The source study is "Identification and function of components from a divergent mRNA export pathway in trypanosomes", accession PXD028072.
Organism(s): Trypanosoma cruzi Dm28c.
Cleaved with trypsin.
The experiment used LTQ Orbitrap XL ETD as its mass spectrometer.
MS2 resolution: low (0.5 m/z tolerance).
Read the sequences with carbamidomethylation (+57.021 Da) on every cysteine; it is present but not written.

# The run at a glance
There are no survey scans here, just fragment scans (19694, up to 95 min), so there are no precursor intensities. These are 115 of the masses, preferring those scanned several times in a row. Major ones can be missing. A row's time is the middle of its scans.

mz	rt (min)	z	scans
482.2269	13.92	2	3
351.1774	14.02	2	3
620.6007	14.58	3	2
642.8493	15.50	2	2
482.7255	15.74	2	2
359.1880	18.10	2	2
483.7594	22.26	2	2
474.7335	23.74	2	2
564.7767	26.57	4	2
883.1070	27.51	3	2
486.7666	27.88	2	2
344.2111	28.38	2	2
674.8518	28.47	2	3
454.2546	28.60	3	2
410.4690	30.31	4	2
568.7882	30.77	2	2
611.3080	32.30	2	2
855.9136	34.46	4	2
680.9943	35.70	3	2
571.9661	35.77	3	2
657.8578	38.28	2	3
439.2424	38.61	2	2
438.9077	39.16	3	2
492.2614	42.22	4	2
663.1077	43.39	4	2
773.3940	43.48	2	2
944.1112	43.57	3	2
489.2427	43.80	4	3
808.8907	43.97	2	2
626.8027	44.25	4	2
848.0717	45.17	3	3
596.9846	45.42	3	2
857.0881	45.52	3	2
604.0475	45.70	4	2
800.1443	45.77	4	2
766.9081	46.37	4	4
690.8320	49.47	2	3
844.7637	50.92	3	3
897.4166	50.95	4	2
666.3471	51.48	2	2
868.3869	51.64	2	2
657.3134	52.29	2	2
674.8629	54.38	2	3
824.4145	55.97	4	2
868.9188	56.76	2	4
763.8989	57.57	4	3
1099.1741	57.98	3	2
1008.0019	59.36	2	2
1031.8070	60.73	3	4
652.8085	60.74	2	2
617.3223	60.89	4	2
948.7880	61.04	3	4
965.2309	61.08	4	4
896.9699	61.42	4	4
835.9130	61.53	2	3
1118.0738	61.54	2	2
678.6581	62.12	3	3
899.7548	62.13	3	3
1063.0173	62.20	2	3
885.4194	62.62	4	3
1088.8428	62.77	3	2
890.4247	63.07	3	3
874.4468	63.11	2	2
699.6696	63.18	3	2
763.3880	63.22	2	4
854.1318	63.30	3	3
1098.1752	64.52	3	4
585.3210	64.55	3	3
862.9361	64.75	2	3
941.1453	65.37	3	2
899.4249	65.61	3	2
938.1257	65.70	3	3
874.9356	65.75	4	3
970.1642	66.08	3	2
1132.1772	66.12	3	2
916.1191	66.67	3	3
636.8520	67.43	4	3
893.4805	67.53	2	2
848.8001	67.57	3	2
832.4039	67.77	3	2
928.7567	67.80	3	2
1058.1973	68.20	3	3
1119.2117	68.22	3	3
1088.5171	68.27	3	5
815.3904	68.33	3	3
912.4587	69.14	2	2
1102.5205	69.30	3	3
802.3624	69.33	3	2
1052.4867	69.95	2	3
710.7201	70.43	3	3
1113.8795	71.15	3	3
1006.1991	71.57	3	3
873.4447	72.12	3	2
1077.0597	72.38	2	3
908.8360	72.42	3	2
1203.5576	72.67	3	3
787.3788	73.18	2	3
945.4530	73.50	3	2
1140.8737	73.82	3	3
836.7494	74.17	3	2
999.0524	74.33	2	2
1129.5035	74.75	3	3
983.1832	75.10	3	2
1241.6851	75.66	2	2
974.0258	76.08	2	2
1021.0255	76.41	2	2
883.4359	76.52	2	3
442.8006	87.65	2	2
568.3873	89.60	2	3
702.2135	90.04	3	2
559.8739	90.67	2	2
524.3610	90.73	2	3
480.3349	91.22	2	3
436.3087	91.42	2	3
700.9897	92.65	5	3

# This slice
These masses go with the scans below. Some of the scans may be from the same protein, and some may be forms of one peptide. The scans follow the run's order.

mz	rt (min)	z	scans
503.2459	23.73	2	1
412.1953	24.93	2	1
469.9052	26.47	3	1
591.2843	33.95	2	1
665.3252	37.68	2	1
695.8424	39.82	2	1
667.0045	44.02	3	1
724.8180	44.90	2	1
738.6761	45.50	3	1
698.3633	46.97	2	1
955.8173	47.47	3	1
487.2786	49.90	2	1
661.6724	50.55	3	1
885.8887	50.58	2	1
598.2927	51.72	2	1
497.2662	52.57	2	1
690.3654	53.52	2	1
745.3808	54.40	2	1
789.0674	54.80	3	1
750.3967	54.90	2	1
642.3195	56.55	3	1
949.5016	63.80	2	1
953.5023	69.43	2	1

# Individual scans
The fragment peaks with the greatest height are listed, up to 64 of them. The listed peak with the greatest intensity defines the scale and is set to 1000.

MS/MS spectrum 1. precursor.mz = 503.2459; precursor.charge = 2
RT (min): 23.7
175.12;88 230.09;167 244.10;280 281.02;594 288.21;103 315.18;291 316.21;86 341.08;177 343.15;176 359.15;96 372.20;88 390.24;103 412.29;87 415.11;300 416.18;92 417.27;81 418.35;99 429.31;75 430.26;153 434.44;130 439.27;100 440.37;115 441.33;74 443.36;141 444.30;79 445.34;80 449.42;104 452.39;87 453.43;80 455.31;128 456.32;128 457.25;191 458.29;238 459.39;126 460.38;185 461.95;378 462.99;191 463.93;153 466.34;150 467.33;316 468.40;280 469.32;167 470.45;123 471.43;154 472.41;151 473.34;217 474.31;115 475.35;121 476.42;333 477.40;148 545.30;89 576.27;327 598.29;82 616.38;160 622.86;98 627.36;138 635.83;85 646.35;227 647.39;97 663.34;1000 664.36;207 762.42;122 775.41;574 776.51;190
Putative peptide: AGDVSSVENK (confidence 99%)
From: Present in the outer mitochondrial membrane proteome 10 (C4B63_1g476, A0A2V2W716)
Fragment ions:
244.10  b3+
315.18  a4+
343.15  b4+
372.20  y3-H2O+
390.24  y3+
576.27  y5+
598.29  b7-H2O+
616.38  b7+
646.35  y6-NH3+
647.39  y6-NH3+ isotope
663.34  y6+
664.36  y6+ isotope
762.42  y7+

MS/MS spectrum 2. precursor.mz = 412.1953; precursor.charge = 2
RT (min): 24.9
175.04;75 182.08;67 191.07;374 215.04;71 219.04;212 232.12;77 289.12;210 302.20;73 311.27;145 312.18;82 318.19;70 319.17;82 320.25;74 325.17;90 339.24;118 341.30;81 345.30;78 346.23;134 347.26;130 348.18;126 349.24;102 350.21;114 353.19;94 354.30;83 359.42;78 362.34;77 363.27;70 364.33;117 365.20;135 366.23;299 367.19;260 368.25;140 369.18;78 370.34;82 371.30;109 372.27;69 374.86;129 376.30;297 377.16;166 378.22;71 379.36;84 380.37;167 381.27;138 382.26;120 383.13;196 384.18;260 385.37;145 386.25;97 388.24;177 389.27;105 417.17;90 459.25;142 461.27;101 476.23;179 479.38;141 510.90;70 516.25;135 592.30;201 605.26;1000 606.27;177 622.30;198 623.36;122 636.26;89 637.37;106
Putative peptide: unknown

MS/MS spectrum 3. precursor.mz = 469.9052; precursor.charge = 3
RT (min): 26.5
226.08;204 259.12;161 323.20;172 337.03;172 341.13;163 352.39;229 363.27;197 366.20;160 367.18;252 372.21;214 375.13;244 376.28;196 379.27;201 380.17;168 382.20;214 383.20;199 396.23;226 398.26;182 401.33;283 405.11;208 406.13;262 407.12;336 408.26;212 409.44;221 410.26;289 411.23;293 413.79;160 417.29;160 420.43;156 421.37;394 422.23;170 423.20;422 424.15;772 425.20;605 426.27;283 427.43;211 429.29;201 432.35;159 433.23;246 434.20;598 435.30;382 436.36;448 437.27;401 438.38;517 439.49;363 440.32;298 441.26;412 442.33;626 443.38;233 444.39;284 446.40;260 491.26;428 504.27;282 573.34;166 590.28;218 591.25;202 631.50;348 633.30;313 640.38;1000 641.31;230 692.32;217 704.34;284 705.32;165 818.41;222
Putative peptide: KGGTFVNAEHGYK (confidence 99%)
From: Present in the outer mitochondrial membrane proteome 10 (C4B63_1g476, A0A2V2W716)
Fragment ions:
226.08  b3-NH3+
367.18  y3+
491.26  b5+
504.27  y4+
590.28  b6+
631.50  b12++
633.30  y5+
640.38  y12++
704.34  y6+ or b7+
818.41  y7+

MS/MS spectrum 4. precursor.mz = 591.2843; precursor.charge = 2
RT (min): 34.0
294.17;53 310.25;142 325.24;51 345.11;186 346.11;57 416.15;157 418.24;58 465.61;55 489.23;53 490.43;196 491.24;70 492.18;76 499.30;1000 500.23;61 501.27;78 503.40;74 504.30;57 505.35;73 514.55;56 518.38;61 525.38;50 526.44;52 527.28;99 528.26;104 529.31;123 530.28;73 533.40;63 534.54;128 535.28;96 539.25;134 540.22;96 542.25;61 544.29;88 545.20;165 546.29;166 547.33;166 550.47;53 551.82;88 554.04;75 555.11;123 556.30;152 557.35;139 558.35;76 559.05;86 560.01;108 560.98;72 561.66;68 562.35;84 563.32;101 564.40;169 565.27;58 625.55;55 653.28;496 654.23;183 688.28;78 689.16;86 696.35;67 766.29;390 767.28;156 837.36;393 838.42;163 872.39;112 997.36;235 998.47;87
Putative peptide: LACAINNDYK (confidence 99%)
From: Peptidase family M20/M25/M40 (ECC02_013032, A0A7J6XIN1)
Fragment ions:
310.25  y2+
345.11  b3+
416.15  b4+
499.30  y8++
501.27  a5+
529.31  b5+
539.25  y4+
653.28  y5+
654.23  y5+ isotope
766.29  y6+
767.28  y6+ isotope
837.36  y7+
838.42  y7+ isotope
872.39  b8+
997.36  y8+
998.47  y8+ isotope

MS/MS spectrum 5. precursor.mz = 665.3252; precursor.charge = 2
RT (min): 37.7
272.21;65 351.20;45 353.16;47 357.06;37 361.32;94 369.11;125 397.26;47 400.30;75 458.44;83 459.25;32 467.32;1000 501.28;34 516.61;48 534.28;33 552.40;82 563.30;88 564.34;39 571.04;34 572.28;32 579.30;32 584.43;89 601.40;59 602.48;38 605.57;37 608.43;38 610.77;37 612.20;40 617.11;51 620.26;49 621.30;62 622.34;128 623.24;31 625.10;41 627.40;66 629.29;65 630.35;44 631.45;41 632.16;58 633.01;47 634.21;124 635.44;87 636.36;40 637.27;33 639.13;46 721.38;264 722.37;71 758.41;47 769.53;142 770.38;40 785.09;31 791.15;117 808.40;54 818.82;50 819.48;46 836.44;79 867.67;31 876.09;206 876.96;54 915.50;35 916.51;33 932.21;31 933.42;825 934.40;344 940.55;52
Putative peptide: [Gln->pyro-Glu]-QDAVPDSAYKPR (confidence 99%)
From: Present in the outer mitochondrial membrane proteome 10 (C4B63_1g476, A0A2V2W716)
Fragment ions:
272.21  y2+
361.32  y6++
369.11  a4+
397.26  b4+
400.30  y3+
458.44  y8-H2O++
467.32  y8++
552.40  y10++
563.30  y4+
564.34  y4+ isotope
634.21  y5+
721.38  y6+
722.37  y6+ isotope
836.44  y7+
915.50  y8-H2O+
933.42  y8+
934.40  y8+ isotope

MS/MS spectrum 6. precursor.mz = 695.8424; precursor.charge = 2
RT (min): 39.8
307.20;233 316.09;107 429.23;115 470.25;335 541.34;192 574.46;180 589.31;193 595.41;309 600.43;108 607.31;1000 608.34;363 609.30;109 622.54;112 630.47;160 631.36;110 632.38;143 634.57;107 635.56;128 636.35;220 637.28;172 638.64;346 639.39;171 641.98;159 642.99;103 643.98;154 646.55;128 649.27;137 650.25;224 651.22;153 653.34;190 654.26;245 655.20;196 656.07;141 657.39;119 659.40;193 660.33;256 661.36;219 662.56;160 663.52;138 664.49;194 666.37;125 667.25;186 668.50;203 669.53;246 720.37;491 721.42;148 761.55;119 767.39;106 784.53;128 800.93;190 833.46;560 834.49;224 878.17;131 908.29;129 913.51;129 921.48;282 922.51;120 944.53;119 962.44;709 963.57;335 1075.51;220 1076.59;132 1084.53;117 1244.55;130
Putative peptide: NSNLELIHYCK (confidence 99%)
From: Peptidase family M20/M25/M40 (ECC02_013032, A0A7J6XIN1)
Fragment ions:
307.20  y2+
316.09  b3+
429.23  b4+
470.25  y3+
541.34  b5-NH3+
589.31  y4-H2O+
595.41  y9++
607.31  y4+
608.34  y4+ isotope
638.64  y10++
653.34  b6-H2O+
720.37  y5+
721.42  y5+ isotope
767.39  b7-NH3+
784.53  b7+
833.46  y6+
834.49  y6+ isotope
921.48  b8+
922.51  b8+ isotope
944.53  y7-H2O+
962.44  y7+
963.57  y7+ isotope
1075.51  y8+
1076.59  y8+ isotope
1084.53  b9+
1244.55  b10+

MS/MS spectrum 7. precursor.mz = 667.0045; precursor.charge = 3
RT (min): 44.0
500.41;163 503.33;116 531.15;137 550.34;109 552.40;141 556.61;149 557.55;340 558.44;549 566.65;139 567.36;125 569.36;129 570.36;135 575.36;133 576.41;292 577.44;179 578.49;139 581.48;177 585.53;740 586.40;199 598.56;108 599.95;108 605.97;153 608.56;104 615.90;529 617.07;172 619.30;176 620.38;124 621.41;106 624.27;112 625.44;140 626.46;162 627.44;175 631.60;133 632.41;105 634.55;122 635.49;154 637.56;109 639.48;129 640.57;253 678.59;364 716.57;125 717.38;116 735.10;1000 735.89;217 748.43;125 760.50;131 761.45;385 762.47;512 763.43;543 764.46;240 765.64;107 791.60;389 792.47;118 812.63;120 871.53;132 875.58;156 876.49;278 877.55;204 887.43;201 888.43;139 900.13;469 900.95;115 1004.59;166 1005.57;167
Putative peptide: AEGCIIGEPTGM[Oxidation]TVVIAHK (confidence 90%)
From: Peptidase family M20/M25/M40 (ECC02_013032, A0A7J6XIN1)
Fragment ions:
531.15  b5+
567.36  y5+
585.53  y11++
678.59  y13++
735.10  y14++
791.60  y15++
871.53  y16++
900.13  y17++

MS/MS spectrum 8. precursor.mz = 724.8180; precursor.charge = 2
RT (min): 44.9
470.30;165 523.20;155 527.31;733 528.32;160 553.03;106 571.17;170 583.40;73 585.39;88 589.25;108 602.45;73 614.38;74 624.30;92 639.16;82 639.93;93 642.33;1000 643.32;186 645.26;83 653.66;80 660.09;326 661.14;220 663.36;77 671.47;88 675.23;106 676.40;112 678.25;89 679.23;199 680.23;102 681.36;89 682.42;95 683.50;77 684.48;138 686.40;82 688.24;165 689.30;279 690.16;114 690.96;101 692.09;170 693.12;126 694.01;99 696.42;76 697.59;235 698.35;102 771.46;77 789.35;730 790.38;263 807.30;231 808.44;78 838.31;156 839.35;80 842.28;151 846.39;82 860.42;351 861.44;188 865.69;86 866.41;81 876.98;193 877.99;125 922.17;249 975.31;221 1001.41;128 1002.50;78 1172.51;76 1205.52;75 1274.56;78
Putative peptide: GGEDDDAFDGPVVR (confidence 99%)
From: Present in the outer mitochondrial membrane proteome 10 (C4B63_1g476, A0A2V2W716)
Fragment ions:
470.30  y4+
527.31  y5+
528.32  y5+ isotope
571.17  b6-H2O+
589.25  b6+
624.30  y6-H2O+
642.33  y6+
643.32  y6+ isotope
660.09  b7+
696.42  y13++
771.46  y7-H2O+
789.35  y7+
790.38  y7+ isotope
807.30  b8+
808.44  b8+ isotope
860.42  y8+
861.44  y8+ isotope
922.17  b9+
975.31  y9+
1205.52  y11+
1274.56  b13+

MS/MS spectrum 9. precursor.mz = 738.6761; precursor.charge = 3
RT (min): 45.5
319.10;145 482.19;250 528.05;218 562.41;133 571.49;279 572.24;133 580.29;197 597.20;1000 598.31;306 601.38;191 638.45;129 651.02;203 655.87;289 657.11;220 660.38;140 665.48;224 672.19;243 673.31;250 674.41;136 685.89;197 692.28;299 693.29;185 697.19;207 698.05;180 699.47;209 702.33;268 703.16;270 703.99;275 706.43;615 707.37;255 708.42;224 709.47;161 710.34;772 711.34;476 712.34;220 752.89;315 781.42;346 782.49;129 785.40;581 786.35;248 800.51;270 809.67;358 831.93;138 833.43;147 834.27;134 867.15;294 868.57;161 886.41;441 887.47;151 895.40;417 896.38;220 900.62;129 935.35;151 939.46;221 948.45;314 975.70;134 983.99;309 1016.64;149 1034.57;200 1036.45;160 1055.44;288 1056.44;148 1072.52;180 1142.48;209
Putative peptide: AAHSSFALTGESCNAIDYATK (confidence 99%)
From: Peptidase family M20/M25/M40 (ECC02_013032, A0A7J6XIN1)
Fragment ions:
319.10  y3+
482.19  y4+
580.29  b12++ or y5-NH3+
597.20  y5+
598.31  y5+ isotope
601.38  b6+
660.38  b13++
672.19  b7+
692.28  y6-H2O+
710.34  y6+
752.89  b15++
781.42  y7+
782.49  y7+ isotope
785.40  b8+
786.35  b8+ isotope
800.51  b16-H2O++
809.67  b16++
867.15  b17++
886.41  b9+
887.47  b9+ isotope
895.40  y8+
896.38  y8+ isotope
948.45  b18++
983.99  b19++
1034.57  b20++
1036.45  y19++
1055.44  y9+
1056.44  y9+ isotope
1072.52  b11+
1142.48  y10+

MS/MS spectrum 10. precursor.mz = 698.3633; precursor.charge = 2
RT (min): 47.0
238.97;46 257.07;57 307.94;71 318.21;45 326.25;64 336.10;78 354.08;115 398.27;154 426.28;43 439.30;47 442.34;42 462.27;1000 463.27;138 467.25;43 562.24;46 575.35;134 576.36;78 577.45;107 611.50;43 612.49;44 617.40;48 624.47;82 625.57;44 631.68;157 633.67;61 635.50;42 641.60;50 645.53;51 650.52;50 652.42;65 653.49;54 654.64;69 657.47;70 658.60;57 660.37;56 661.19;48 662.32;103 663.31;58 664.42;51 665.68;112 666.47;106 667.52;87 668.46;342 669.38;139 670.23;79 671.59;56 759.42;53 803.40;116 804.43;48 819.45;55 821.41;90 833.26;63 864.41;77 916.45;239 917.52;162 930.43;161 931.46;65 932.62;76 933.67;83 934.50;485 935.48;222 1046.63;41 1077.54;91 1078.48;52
Putative peptide: SYVETQLLPAM[Oxidation]K (confidence 90%)
From: Peptidase family M20/M25/M40 (ECC02_013032, A0A7J6XIN1)
Fragment ions:
462.27  y4+
463.27  y4+ isotope
562.24  b5-H2O+
575.35  y5+
803.40  b7-H2O+
821.41  b7+
916.45  b8-H2O+
934.50  b8+
935.48  b8+ isotope
1046.63  y9+

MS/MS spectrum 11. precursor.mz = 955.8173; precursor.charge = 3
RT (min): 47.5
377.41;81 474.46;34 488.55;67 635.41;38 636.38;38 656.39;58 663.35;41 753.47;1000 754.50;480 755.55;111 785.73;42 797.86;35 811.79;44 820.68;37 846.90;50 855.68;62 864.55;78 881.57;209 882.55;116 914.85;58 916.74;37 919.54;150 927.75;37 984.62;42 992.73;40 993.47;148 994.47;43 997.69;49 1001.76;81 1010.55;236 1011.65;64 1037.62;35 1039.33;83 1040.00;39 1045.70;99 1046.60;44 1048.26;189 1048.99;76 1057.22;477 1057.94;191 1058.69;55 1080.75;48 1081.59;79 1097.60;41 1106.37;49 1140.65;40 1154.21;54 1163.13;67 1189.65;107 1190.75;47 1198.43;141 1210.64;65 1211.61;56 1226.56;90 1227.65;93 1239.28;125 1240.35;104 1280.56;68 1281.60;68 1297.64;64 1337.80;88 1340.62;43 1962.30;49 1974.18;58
Putative peptide: IGGGSVAYAPHSIAEGTASEEQPPAVTIR (confidence 99%)
From: Present in the outer mitochondrial membrane proteome 10 (C4B63_1g476, A0A2V2W716)
Fragment ions:
377.41  y7++
656.39  y6+
753.47  y7+
754.50  y7+ isotope
820.68  b18++
881.57  y8+
882.55  y8+ isotope
919.54  b20-H2O++ or y18-H2O++
1010.55  y9+ or b11+
1045.70  y20++
1048.26  b22-H2O++
1057.22  b22++
1097.60  b12+
1198.43  y23++
1210.64  b13+
1211.61  b13+ isotope
1226.56  y11+
1239.28  b26++
1281.60  b14+
1297.64  y12+

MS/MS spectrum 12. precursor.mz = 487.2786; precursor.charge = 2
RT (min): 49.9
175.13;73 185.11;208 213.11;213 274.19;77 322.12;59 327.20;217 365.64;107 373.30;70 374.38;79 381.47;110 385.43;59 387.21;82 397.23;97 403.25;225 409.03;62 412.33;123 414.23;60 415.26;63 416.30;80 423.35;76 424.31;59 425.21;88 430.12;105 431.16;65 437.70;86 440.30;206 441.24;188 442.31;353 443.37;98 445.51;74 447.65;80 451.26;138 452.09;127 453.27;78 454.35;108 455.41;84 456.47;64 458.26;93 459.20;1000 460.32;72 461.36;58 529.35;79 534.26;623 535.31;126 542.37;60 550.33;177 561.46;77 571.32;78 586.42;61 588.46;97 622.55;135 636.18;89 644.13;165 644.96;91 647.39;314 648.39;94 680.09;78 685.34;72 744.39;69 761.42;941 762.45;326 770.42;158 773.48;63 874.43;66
Putative peptide: VLNLMEVR (confidence 99%)
From: Present in the outer mitochondrial membrane proteome 10 (C4B63_1g476, A0A2V2W716)
Fragment ions:
175.13  y1+
185.11  a2+
213.11  b2+
274.19  y2+
327.20  b3+
381.47  y6++
403.25  y3+
412.33  a4+
423.35  b4-NH3+
437.70  y7++
440.30  b4+
534.26  y4+
535.31  y4+ isotope
571.32  b5+
647.39  y5+
648.39  y5+ isotope
744.39  y6-NH3+
761.42  y6+
762.45  y6+ isotope
874.43  y7+

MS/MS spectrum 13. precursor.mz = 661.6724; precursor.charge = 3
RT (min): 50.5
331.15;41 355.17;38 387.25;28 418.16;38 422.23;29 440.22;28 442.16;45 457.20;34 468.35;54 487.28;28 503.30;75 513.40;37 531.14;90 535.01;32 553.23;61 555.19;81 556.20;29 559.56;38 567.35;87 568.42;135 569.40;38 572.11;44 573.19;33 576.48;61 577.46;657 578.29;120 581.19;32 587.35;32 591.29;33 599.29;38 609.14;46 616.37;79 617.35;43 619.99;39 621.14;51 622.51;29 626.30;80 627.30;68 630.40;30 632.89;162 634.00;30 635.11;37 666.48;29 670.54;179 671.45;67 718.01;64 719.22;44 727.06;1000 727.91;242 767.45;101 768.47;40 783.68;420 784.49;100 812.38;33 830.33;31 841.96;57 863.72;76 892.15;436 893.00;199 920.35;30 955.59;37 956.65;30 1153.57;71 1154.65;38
Relative to scan 7, the neutral mass is about 16.00 Da lighter. Recurring here: scan 7's b5+ and y5+. Moved by the same mass, divided by the ion's charge: that scan's y11++ to 577.46, y13++ to 670.54, y14++ to 727.06, y15++ to 783.68, y17++ to 892.15.
Putative peptide: AEGCIIGEPTGMTVVIAHK (confidence 99%)
From: Peptidase family M20/M25/M40 (ECC02_013032, A0A7J6XIN1)
Fragment ions:
355.17  y3+
418.16  b4+
468.35  y4+
531.14  b5+
567.35  y5+
568.42  y11-H2O++
577.46  y11++
626.30  b6-H2O+
632.89  y12-H2O++
666.48  y6+
670.54  y13++
727.06  y14++
767.45  y7+
768.47  y7+ isotope
783.68  y15++
830.33  b8+
892.15  y17++
955.59  y9+
1153.57  y11+
1154.65  y11+ isotope

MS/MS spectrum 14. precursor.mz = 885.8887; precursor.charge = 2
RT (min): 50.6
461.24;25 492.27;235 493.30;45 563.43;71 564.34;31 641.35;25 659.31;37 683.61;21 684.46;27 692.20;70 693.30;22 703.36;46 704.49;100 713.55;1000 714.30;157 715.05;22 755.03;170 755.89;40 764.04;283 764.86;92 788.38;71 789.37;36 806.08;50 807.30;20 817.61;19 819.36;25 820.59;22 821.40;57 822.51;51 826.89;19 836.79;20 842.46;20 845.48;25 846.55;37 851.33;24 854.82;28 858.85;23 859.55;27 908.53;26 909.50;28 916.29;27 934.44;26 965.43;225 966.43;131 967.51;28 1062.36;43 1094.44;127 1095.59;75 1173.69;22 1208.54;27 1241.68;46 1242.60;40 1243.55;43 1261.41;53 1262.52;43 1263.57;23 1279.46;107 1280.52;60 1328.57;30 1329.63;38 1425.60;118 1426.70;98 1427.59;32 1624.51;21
Putative peptide: DETPSFEGSEEAPFTK (confidence 99%)
From: a variant or close relative of Peptidase family M20/M25/M40 (ECC02_013032, A0A7J6XIN1)
Fragment ions:
492.27  y4+
493.30  y4+ isotope
563.43  y5+
564.34  y5+ isotope
659.31  b6-H2O+
692.20  y6+
693.30  y6+ isotope
704.49  y13-H2O++
713.55  y13++
755.03  y14-H2O++
764.04  y14++
788.38  b7-H2O+
789.37  b7-H2O+ isotope
821.40  y7+
908.53  y8+
965.43  y9+
966.43  y9+ isotope
1094.44  y10+
1095.59  y10+ isotope
1208.54  b11+
1241.68  y11+
1242.60  y11+ isotope
1261.41  b12-H2O+
1262.52  b12-H2O+ isotope
1279.46  b12+
1280.52  b12+ isotope
1328.57  y12+
1425.60  y13+
1426.70  y13+ isotope
1624.51  b15+

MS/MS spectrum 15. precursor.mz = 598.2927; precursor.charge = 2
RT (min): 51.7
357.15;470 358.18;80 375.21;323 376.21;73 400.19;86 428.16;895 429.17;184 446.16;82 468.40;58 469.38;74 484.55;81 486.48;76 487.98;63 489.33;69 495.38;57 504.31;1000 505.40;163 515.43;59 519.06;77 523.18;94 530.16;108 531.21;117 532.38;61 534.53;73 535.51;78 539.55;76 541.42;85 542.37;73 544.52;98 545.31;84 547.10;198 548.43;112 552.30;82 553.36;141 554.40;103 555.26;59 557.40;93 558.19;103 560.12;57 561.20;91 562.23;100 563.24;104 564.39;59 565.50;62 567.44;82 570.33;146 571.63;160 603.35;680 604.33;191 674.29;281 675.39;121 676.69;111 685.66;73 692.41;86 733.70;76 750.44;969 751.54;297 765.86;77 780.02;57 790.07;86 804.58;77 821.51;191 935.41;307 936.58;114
Putative peptide: EMNAFVESLR (confidence 99%)
From: Present in the outer mitochondrial membrane proteome 10 (C4B63_1g476, A0A2V2W716)
Fragment ions:
357.15  b3-H2O+
375.21  y3+
376.21  y3+ isotope
428.16  b4-H2O+
446.16  b4+
468.40  y8++
504.31  y4+
505.40  y4+ isotope
603.35  y5+
604.33  y5+ isotope
674.29  b6-H2O+
675.39  b6-H2O+ isotope
692.41  b6+
750.44  y6+
751.54  y6+ isotope
821.51  y7+
935.41  y8+
936.58  y8+ isotope

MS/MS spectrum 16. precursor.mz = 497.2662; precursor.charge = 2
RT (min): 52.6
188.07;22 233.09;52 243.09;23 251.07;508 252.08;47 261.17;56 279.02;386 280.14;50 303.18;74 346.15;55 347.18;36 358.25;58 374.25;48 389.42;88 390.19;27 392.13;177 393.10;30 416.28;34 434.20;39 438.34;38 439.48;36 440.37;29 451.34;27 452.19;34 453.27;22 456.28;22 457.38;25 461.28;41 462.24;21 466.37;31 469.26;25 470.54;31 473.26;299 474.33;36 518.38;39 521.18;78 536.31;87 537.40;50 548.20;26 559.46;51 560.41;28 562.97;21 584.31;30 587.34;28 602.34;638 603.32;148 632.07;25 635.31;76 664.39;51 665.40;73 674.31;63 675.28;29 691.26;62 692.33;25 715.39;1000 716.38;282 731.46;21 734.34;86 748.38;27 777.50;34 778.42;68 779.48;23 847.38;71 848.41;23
Putative peptide: DYLEGLGVK (confidence 99%)
From: Peptidase family M20/M25/M40 (ECC02_013032, A0A7J6XIN1)
Fragment ions:
251.07  a2+
279.02  b2+
303.18  y3+
392.13  b3+
393.10  b3+ isotope
416.28  y4+
456.28  y5-NH3+
473.26  y5+
474.33  y5+ isotope
521.18  b4+
584.31  y6-H2O+
602.34  y6+
603.32  y6+ isotope
691.26  b6+
692.33  b6+ isotope
715.39  y7+
716.38  y7+ isotope
748.38  b7+
847.38  b8+
848.41  b8+ isotope

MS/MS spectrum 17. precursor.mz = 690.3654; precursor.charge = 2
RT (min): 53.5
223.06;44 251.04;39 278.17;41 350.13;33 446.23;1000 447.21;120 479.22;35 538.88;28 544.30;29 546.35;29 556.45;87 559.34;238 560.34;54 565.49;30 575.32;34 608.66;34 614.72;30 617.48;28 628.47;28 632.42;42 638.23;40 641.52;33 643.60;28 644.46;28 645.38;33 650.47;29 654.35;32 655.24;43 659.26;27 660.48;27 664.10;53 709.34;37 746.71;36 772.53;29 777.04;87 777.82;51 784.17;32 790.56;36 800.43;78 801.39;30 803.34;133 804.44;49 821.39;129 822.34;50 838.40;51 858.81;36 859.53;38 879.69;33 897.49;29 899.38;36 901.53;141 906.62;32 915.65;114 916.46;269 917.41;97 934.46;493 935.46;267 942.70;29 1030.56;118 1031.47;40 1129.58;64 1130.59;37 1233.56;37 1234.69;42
Against scan 10, this peptide measures about 16.00 Da lighter. The peaks in common include scan 10's b7+ and b8+. Moved by the same mass: scan 10's y4+ to 446.23, y5+ to 559.34, y9+ to 1030.56.
Putative peptide: SYVETQLLPAMK (confidence 99%)
From: Peptidase family M20/M25/M40 (ECC02_013032, A0A7J6XIN1)
Fragment ions:
223.06  a2+
251.04  b2+
278.17  y2+
350.13  b3+
446.23  y4+
447.21  y4+ isotope
479.22  b4+
556.45  y10-H2O++
559.34  y5+
560.34  y5+ isotope
654.35  y6-H2O+
800.43  y7+
801.39  y7+ isotope
803.34  b7-H2O+
821.39  b7+
822.34  b7+ isotope
901.53  y8+
916.46  b8-H2O+
934.46  b8+
935.46  b8+ isotope
1030.56  y9+
1129.58  y10+
1130.59  y10+ isotope
1233.56  b11+

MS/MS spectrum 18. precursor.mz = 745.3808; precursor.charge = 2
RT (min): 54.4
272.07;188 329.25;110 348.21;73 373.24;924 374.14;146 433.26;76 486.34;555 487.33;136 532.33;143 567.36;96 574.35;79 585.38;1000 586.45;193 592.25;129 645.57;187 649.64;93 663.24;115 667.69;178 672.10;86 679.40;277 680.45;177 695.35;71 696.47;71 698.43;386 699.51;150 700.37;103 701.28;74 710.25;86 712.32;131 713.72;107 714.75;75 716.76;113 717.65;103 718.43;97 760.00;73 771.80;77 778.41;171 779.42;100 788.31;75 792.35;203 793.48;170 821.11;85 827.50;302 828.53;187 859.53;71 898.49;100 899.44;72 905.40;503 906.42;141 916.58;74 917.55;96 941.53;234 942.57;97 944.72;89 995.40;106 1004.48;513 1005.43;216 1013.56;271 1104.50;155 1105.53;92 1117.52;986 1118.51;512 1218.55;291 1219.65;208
Putative peptide: AEFEDAEIVITPR (confidence 99%)
From: Peptidase family M20/M25/M40 (ECC02_013032, A0A7J6XIN1)
Fragment ions:
272.07  y2+
348.21  b3+
373.24  y3+
374.14  y3+ isotope
486.34  y4+
487.33  y4+ isotope
567.36  y5-H2O+
574.35  b5-H2O+
585.38  y5+
586.45  y5+ isotope
592.25  b5+
645.57  y11++
663.24  b6+
698.43  y6+
699.51  y6+ isotope
792.35  b7+
827.50  y7+
828.53  y7+ isotope
898.49  y8+
899.44  y8+ isotope
905.40  b8+
906.42  b8+ isotope
1004.48  b9+
1005.43  b9+ isotope
1013.56  y9+
1117.52  b10+
1118.51  b10+ isotope
1218.55  b11+
1219.65  b11+ isotope

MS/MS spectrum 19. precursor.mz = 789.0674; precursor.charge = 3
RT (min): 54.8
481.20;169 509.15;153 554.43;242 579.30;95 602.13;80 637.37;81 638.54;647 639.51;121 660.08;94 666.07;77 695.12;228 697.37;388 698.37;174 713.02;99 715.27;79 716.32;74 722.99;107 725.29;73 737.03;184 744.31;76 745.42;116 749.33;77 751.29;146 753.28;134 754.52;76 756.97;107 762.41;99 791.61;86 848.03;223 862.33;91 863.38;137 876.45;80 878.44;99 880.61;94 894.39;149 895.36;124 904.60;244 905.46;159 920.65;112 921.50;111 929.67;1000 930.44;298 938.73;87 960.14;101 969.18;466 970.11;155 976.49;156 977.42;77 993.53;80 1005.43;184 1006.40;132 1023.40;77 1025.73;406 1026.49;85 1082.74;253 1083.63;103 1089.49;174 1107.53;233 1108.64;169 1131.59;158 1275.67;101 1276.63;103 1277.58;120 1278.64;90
Putative peptide: NSNLELIHYCKDYLEGLGVK (confidence 99%)
From: Peptidase family M20/M25/M40 (ECC02_013032, A0A7J6XIN1)
Fragment ions:
697.37  y7-H2O+
698.37  y7-H2O+ isotope
715.27  y7+
722.99  y12++
744.31  b12++
751.29  y19+++
791.61  y13++
848.03  y14++
878.44  y8+
969.18  y16++
976.49  y9-NH3+
977.42  y9-NH3+ isotope
993.53  y9+
1025.73  y17++
1082.74  y18++

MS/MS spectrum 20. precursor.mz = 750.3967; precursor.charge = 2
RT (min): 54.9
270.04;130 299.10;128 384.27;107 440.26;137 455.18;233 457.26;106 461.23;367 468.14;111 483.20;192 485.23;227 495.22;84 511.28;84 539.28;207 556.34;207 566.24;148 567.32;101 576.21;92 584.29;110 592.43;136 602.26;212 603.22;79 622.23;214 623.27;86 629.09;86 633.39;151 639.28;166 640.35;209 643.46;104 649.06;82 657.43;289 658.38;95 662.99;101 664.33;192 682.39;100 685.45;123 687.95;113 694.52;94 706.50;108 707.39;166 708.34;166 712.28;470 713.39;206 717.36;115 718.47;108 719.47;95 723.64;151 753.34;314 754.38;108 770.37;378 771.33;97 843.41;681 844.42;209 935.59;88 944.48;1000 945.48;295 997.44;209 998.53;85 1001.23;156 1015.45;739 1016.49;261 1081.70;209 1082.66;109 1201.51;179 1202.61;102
Putative peptide: ANLWATLPGDGGVTK (confidence 99%)
From: Peptidase family M20/M25/M40 (ECC02_013032, A0A7J6XIN1)
Fragment ions:
299.10  b3+
457.26  a4+
461.23  y5+
468.14  b4-NH3+
485.23  b4+
539.28  b5-NH3+
556.34  b5+
576.21  y6+
633.39  y7+
639.28  b6-H2O+
640.35  b6-NH3+
657.43  b6+
658.38  b6+ isotope
753.34  b7-NH3+
754.38  b7-NH3+ isotope
770.37  b7+
771.33  b7+ isotope
843.41  y9+
844.42  y9+ isotope
944.48  y10+
945.48  y10+ isotope
1015.45  y11+
1016.49  y11+ isotope
1201.51  y12+
1202.61  y12+ isotope

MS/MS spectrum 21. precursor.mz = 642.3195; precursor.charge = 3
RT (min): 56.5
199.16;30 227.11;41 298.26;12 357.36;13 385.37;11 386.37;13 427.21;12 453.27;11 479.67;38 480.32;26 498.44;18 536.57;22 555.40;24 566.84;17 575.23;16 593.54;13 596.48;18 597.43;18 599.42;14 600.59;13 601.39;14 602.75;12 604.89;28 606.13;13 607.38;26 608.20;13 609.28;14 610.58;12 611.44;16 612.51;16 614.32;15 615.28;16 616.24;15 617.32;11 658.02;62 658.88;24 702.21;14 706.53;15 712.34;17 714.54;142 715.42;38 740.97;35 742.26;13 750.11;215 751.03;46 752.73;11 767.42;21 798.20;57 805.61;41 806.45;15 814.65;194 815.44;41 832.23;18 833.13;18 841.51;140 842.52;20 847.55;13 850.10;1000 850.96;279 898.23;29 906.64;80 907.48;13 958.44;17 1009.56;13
Putative peptide: LLAEALNEIDMHDAVDR (confidence 99%)
From: Present in the outer mitochondrial membrane proteome 10 (C4B63_1g476, A0A2V2W716)
Fragment ions:
199.16  a2+
227.11  b2+
479.67  y8++
536.57  y9++
604.89  y16+++
607.38  b11++
658.02  y11++
714.54  y12++
740.97  y13-H2O++
750.11  y13++
814.65  y14++
850.10  y15++
906.64  y16++

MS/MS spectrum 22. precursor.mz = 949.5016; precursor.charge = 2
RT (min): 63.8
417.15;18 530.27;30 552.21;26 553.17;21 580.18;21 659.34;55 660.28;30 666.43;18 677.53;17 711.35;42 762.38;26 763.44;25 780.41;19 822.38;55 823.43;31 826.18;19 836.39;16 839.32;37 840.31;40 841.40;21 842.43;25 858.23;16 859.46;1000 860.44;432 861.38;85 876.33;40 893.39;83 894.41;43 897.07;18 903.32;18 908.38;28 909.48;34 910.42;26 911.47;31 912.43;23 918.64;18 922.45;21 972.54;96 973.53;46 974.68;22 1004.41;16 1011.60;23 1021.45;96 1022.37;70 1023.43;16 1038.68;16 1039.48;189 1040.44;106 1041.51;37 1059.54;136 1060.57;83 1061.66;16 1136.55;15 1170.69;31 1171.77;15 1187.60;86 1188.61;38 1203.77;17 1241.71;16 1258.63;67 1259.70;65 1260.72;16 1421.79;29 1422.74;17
Putative peptide: YALEYAQSLPPLYEIK (confidence 99%)
From: Present in the outer mitochondrial membrane proteome 10 (C4B63_1g476, A0A2V2W716)
Fragment ions:
530.27  y9++
552.21  y4+
762.38  y6+
822.38  b7-NH3+
823.43  b7-NH3+ isotope
839.32  b7+
842.43  y7-NH3+
859.46  y7+
860.44  y7+ isotope
908.38  b8-H2O+
909.48  b8-NH3+
972.54  y8+
973.53  y8+ isotope
1021.45  b9-H2O+
1039.48  b9+
1040.44  b9+ isotope
1059.54  y9+
1060.57  y9+ isotope
1136.55  b10+
1170.69  y10-NH3+
1171.77  y10-NH3+ isotope
1187.60  y10+
1188.61  y10+ isotope
1258.63  y11+
1259.70  y11+ isotope
1421.79  y12+
1422.74  y12+ isotope

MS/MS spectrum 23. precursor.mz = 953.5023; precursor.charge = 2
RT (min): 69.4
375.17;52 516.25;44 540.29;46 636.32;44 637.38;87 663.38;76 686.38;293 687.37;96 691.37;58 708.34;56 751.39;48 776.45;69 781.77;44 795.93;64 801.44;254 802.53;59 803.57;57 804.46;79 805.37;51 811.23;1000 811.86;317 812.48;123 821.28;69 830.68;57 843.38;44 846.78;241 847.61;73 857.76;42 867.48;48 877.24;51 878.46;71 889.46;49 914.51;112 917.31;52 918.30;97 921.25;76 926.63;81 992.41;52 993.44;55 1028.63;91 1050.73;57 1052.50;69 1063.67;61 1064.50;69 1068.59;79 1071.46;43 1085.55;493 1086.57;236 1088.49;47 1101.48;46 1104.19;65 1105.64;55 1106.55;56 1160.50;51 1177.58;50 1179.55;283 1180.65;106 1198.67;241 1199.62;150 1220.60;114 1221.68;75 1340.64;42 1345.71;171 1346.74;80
Putative peptide: LGENFFLGNIDPTIVEK (confidence 99%)
From: NADH-cytochrome b5 reductase (TCDM_00603, V5DSW9)
Fragment ions:
375.17  y3+
686.38  y6+
687.37  y6+ isotope
691.37  b6-NH3+
708.34  b6+
801.44  y7+
802.53  y7+ isotope
804.46  b7-NH3+
805.37  b7-NH3+ isotope
821.28  b7+
878.46  b8+
914.51  y8+
992.41  b9+
1028.63  y9+
1068.59  y10-NH3+
1085.55  y10+
1086.57  y10+ isotope
1088.49  b10-NH3+
1105.64  b10+
1198.67  y11+
1199.62  y11+ isotope
1220.60  b11+
1221.68  b11+ isotope
1345.71  y12+
1346.74  y12+ isotope

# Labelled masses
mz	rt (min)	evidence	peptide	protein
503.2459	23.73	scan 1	AGDVSSVENK	Present in the outer mitochondrial membrane proteome 10 (A0A2V2W716)
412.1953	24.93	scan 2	not assigned	-
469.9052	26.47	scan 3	KGGTFVNAEHGYK	Present in the outer mitochondrial membrane proteome 10 (A0A2V2W716)
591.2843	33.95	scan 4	LACAINNDYK	Peptidase family M20/M25/M40 (A0A7J6XIN1)
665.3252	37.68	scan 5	[Gln->pyro-Glu]-QDAVPDSAYKPR	Present in the outer mitochondrial membrane proteome 10 (A0A2V2W716)
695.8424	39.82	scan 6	NSNLELIHYCK	Peptidase family M20/M25/M40 (A0A7J6XIN1)
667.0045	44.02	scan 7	AEGCIIGEPTGM[Oxidation]TVVIAHK	Peptidase family M20/M25/M40 (A0A7J6XIN1)
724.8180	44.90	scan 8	GGEDDDAFDGPVVR	Present in the outer mitochondrial membrane proteome 10 (A0A2V2W716)
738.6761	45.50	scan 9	AAHSSFALTGESCNAIDYATK	Peptidase family M20/M25/M40 (A0A7J6XIN1)
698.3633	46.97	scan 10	SYVETQLLPAM[Oxidation]K	Peptidase family M20/M25/M40 (A0A7J6XIN1)
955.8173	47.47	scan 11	IGGGSVAYAPHSIAEGTASEEQPPAVTIR	Present in the outer mitochondrial membrane proteome 10 (A0A2V2W716)
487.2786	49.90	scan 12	VLNLMEVR	Present in the outer mitochondrial membrane proteome 10 (A0A2V2W716)
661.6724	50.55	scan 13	AEGCIIGEPTGMTVVIAHK	Peptidase family M20/M25/M40 (A0A7J6XIN1)
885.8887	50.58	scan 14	DETPSFEGSEEAPFTK	a variant or close relative of Peptidase family M20/M25/M40 (A0A7J6XIN1)
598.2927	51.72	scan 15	EMNAFVESLR	Present in the outer mitochondrial membrane proteome 10 (A0A2V2W716)
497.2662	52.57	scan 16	DYLEGLGVK	Peptidase family M20/M25/M40 (A0A7J6XIN1)
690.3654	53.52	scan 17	SYVETQLLPAMK	Peptidase family M20/M25/M40 (A0A7J6XIN1)
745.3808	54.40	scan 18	AEFEDAEIVITPR	Peptidase family M20/M25/M40 (A0A7J6XIN1)
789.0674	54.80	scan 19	NSNLELIHYCKDYLEGLGVK	Peptidase family M20/M25/M40 (A0A7J6XIN1)
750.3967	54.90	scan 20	ANLWATLPGDGGVTK	Peptidase family M20/M25/M40 (A0A7J6XIN1)
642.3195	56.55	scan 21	LLAEALNEIDMHDAVDR	Present in the outer mitochondrial membrane proteome 10 (A0A2V2W716)
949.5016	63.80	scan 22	YALEYAQSLPPLYEIK	Present in the outer mitochondrial membrane proteome 10 (A0A2V2W716)
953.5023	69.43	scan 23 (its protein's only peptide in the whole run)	LGENFFLGNIDPTIVEK	NADH-cytochrome b5 reductase (V5DSW9) (rests on one peptide)

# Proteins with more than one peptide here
- Scans 1, 3, 5, 8, 11, 12, 15, 21 and 22: 9 peptides of Present in the outer mitochondrial membrane proteome 10 (C4B63_1g476, A0A2V2W716). These scans cover residues 33-46, 88-114, 245-268, 356-367, 432-444, 458-486 and 579-588 of its 590 residues.
- Scans 4, 6, 7, 9, 10, 13, 14, 16, 17, 18, 19 and 20: 10 peptides of Peptidase family M20/M25/M40 (ECC02_013032, A0A7J6XIN1) or of its close relatives.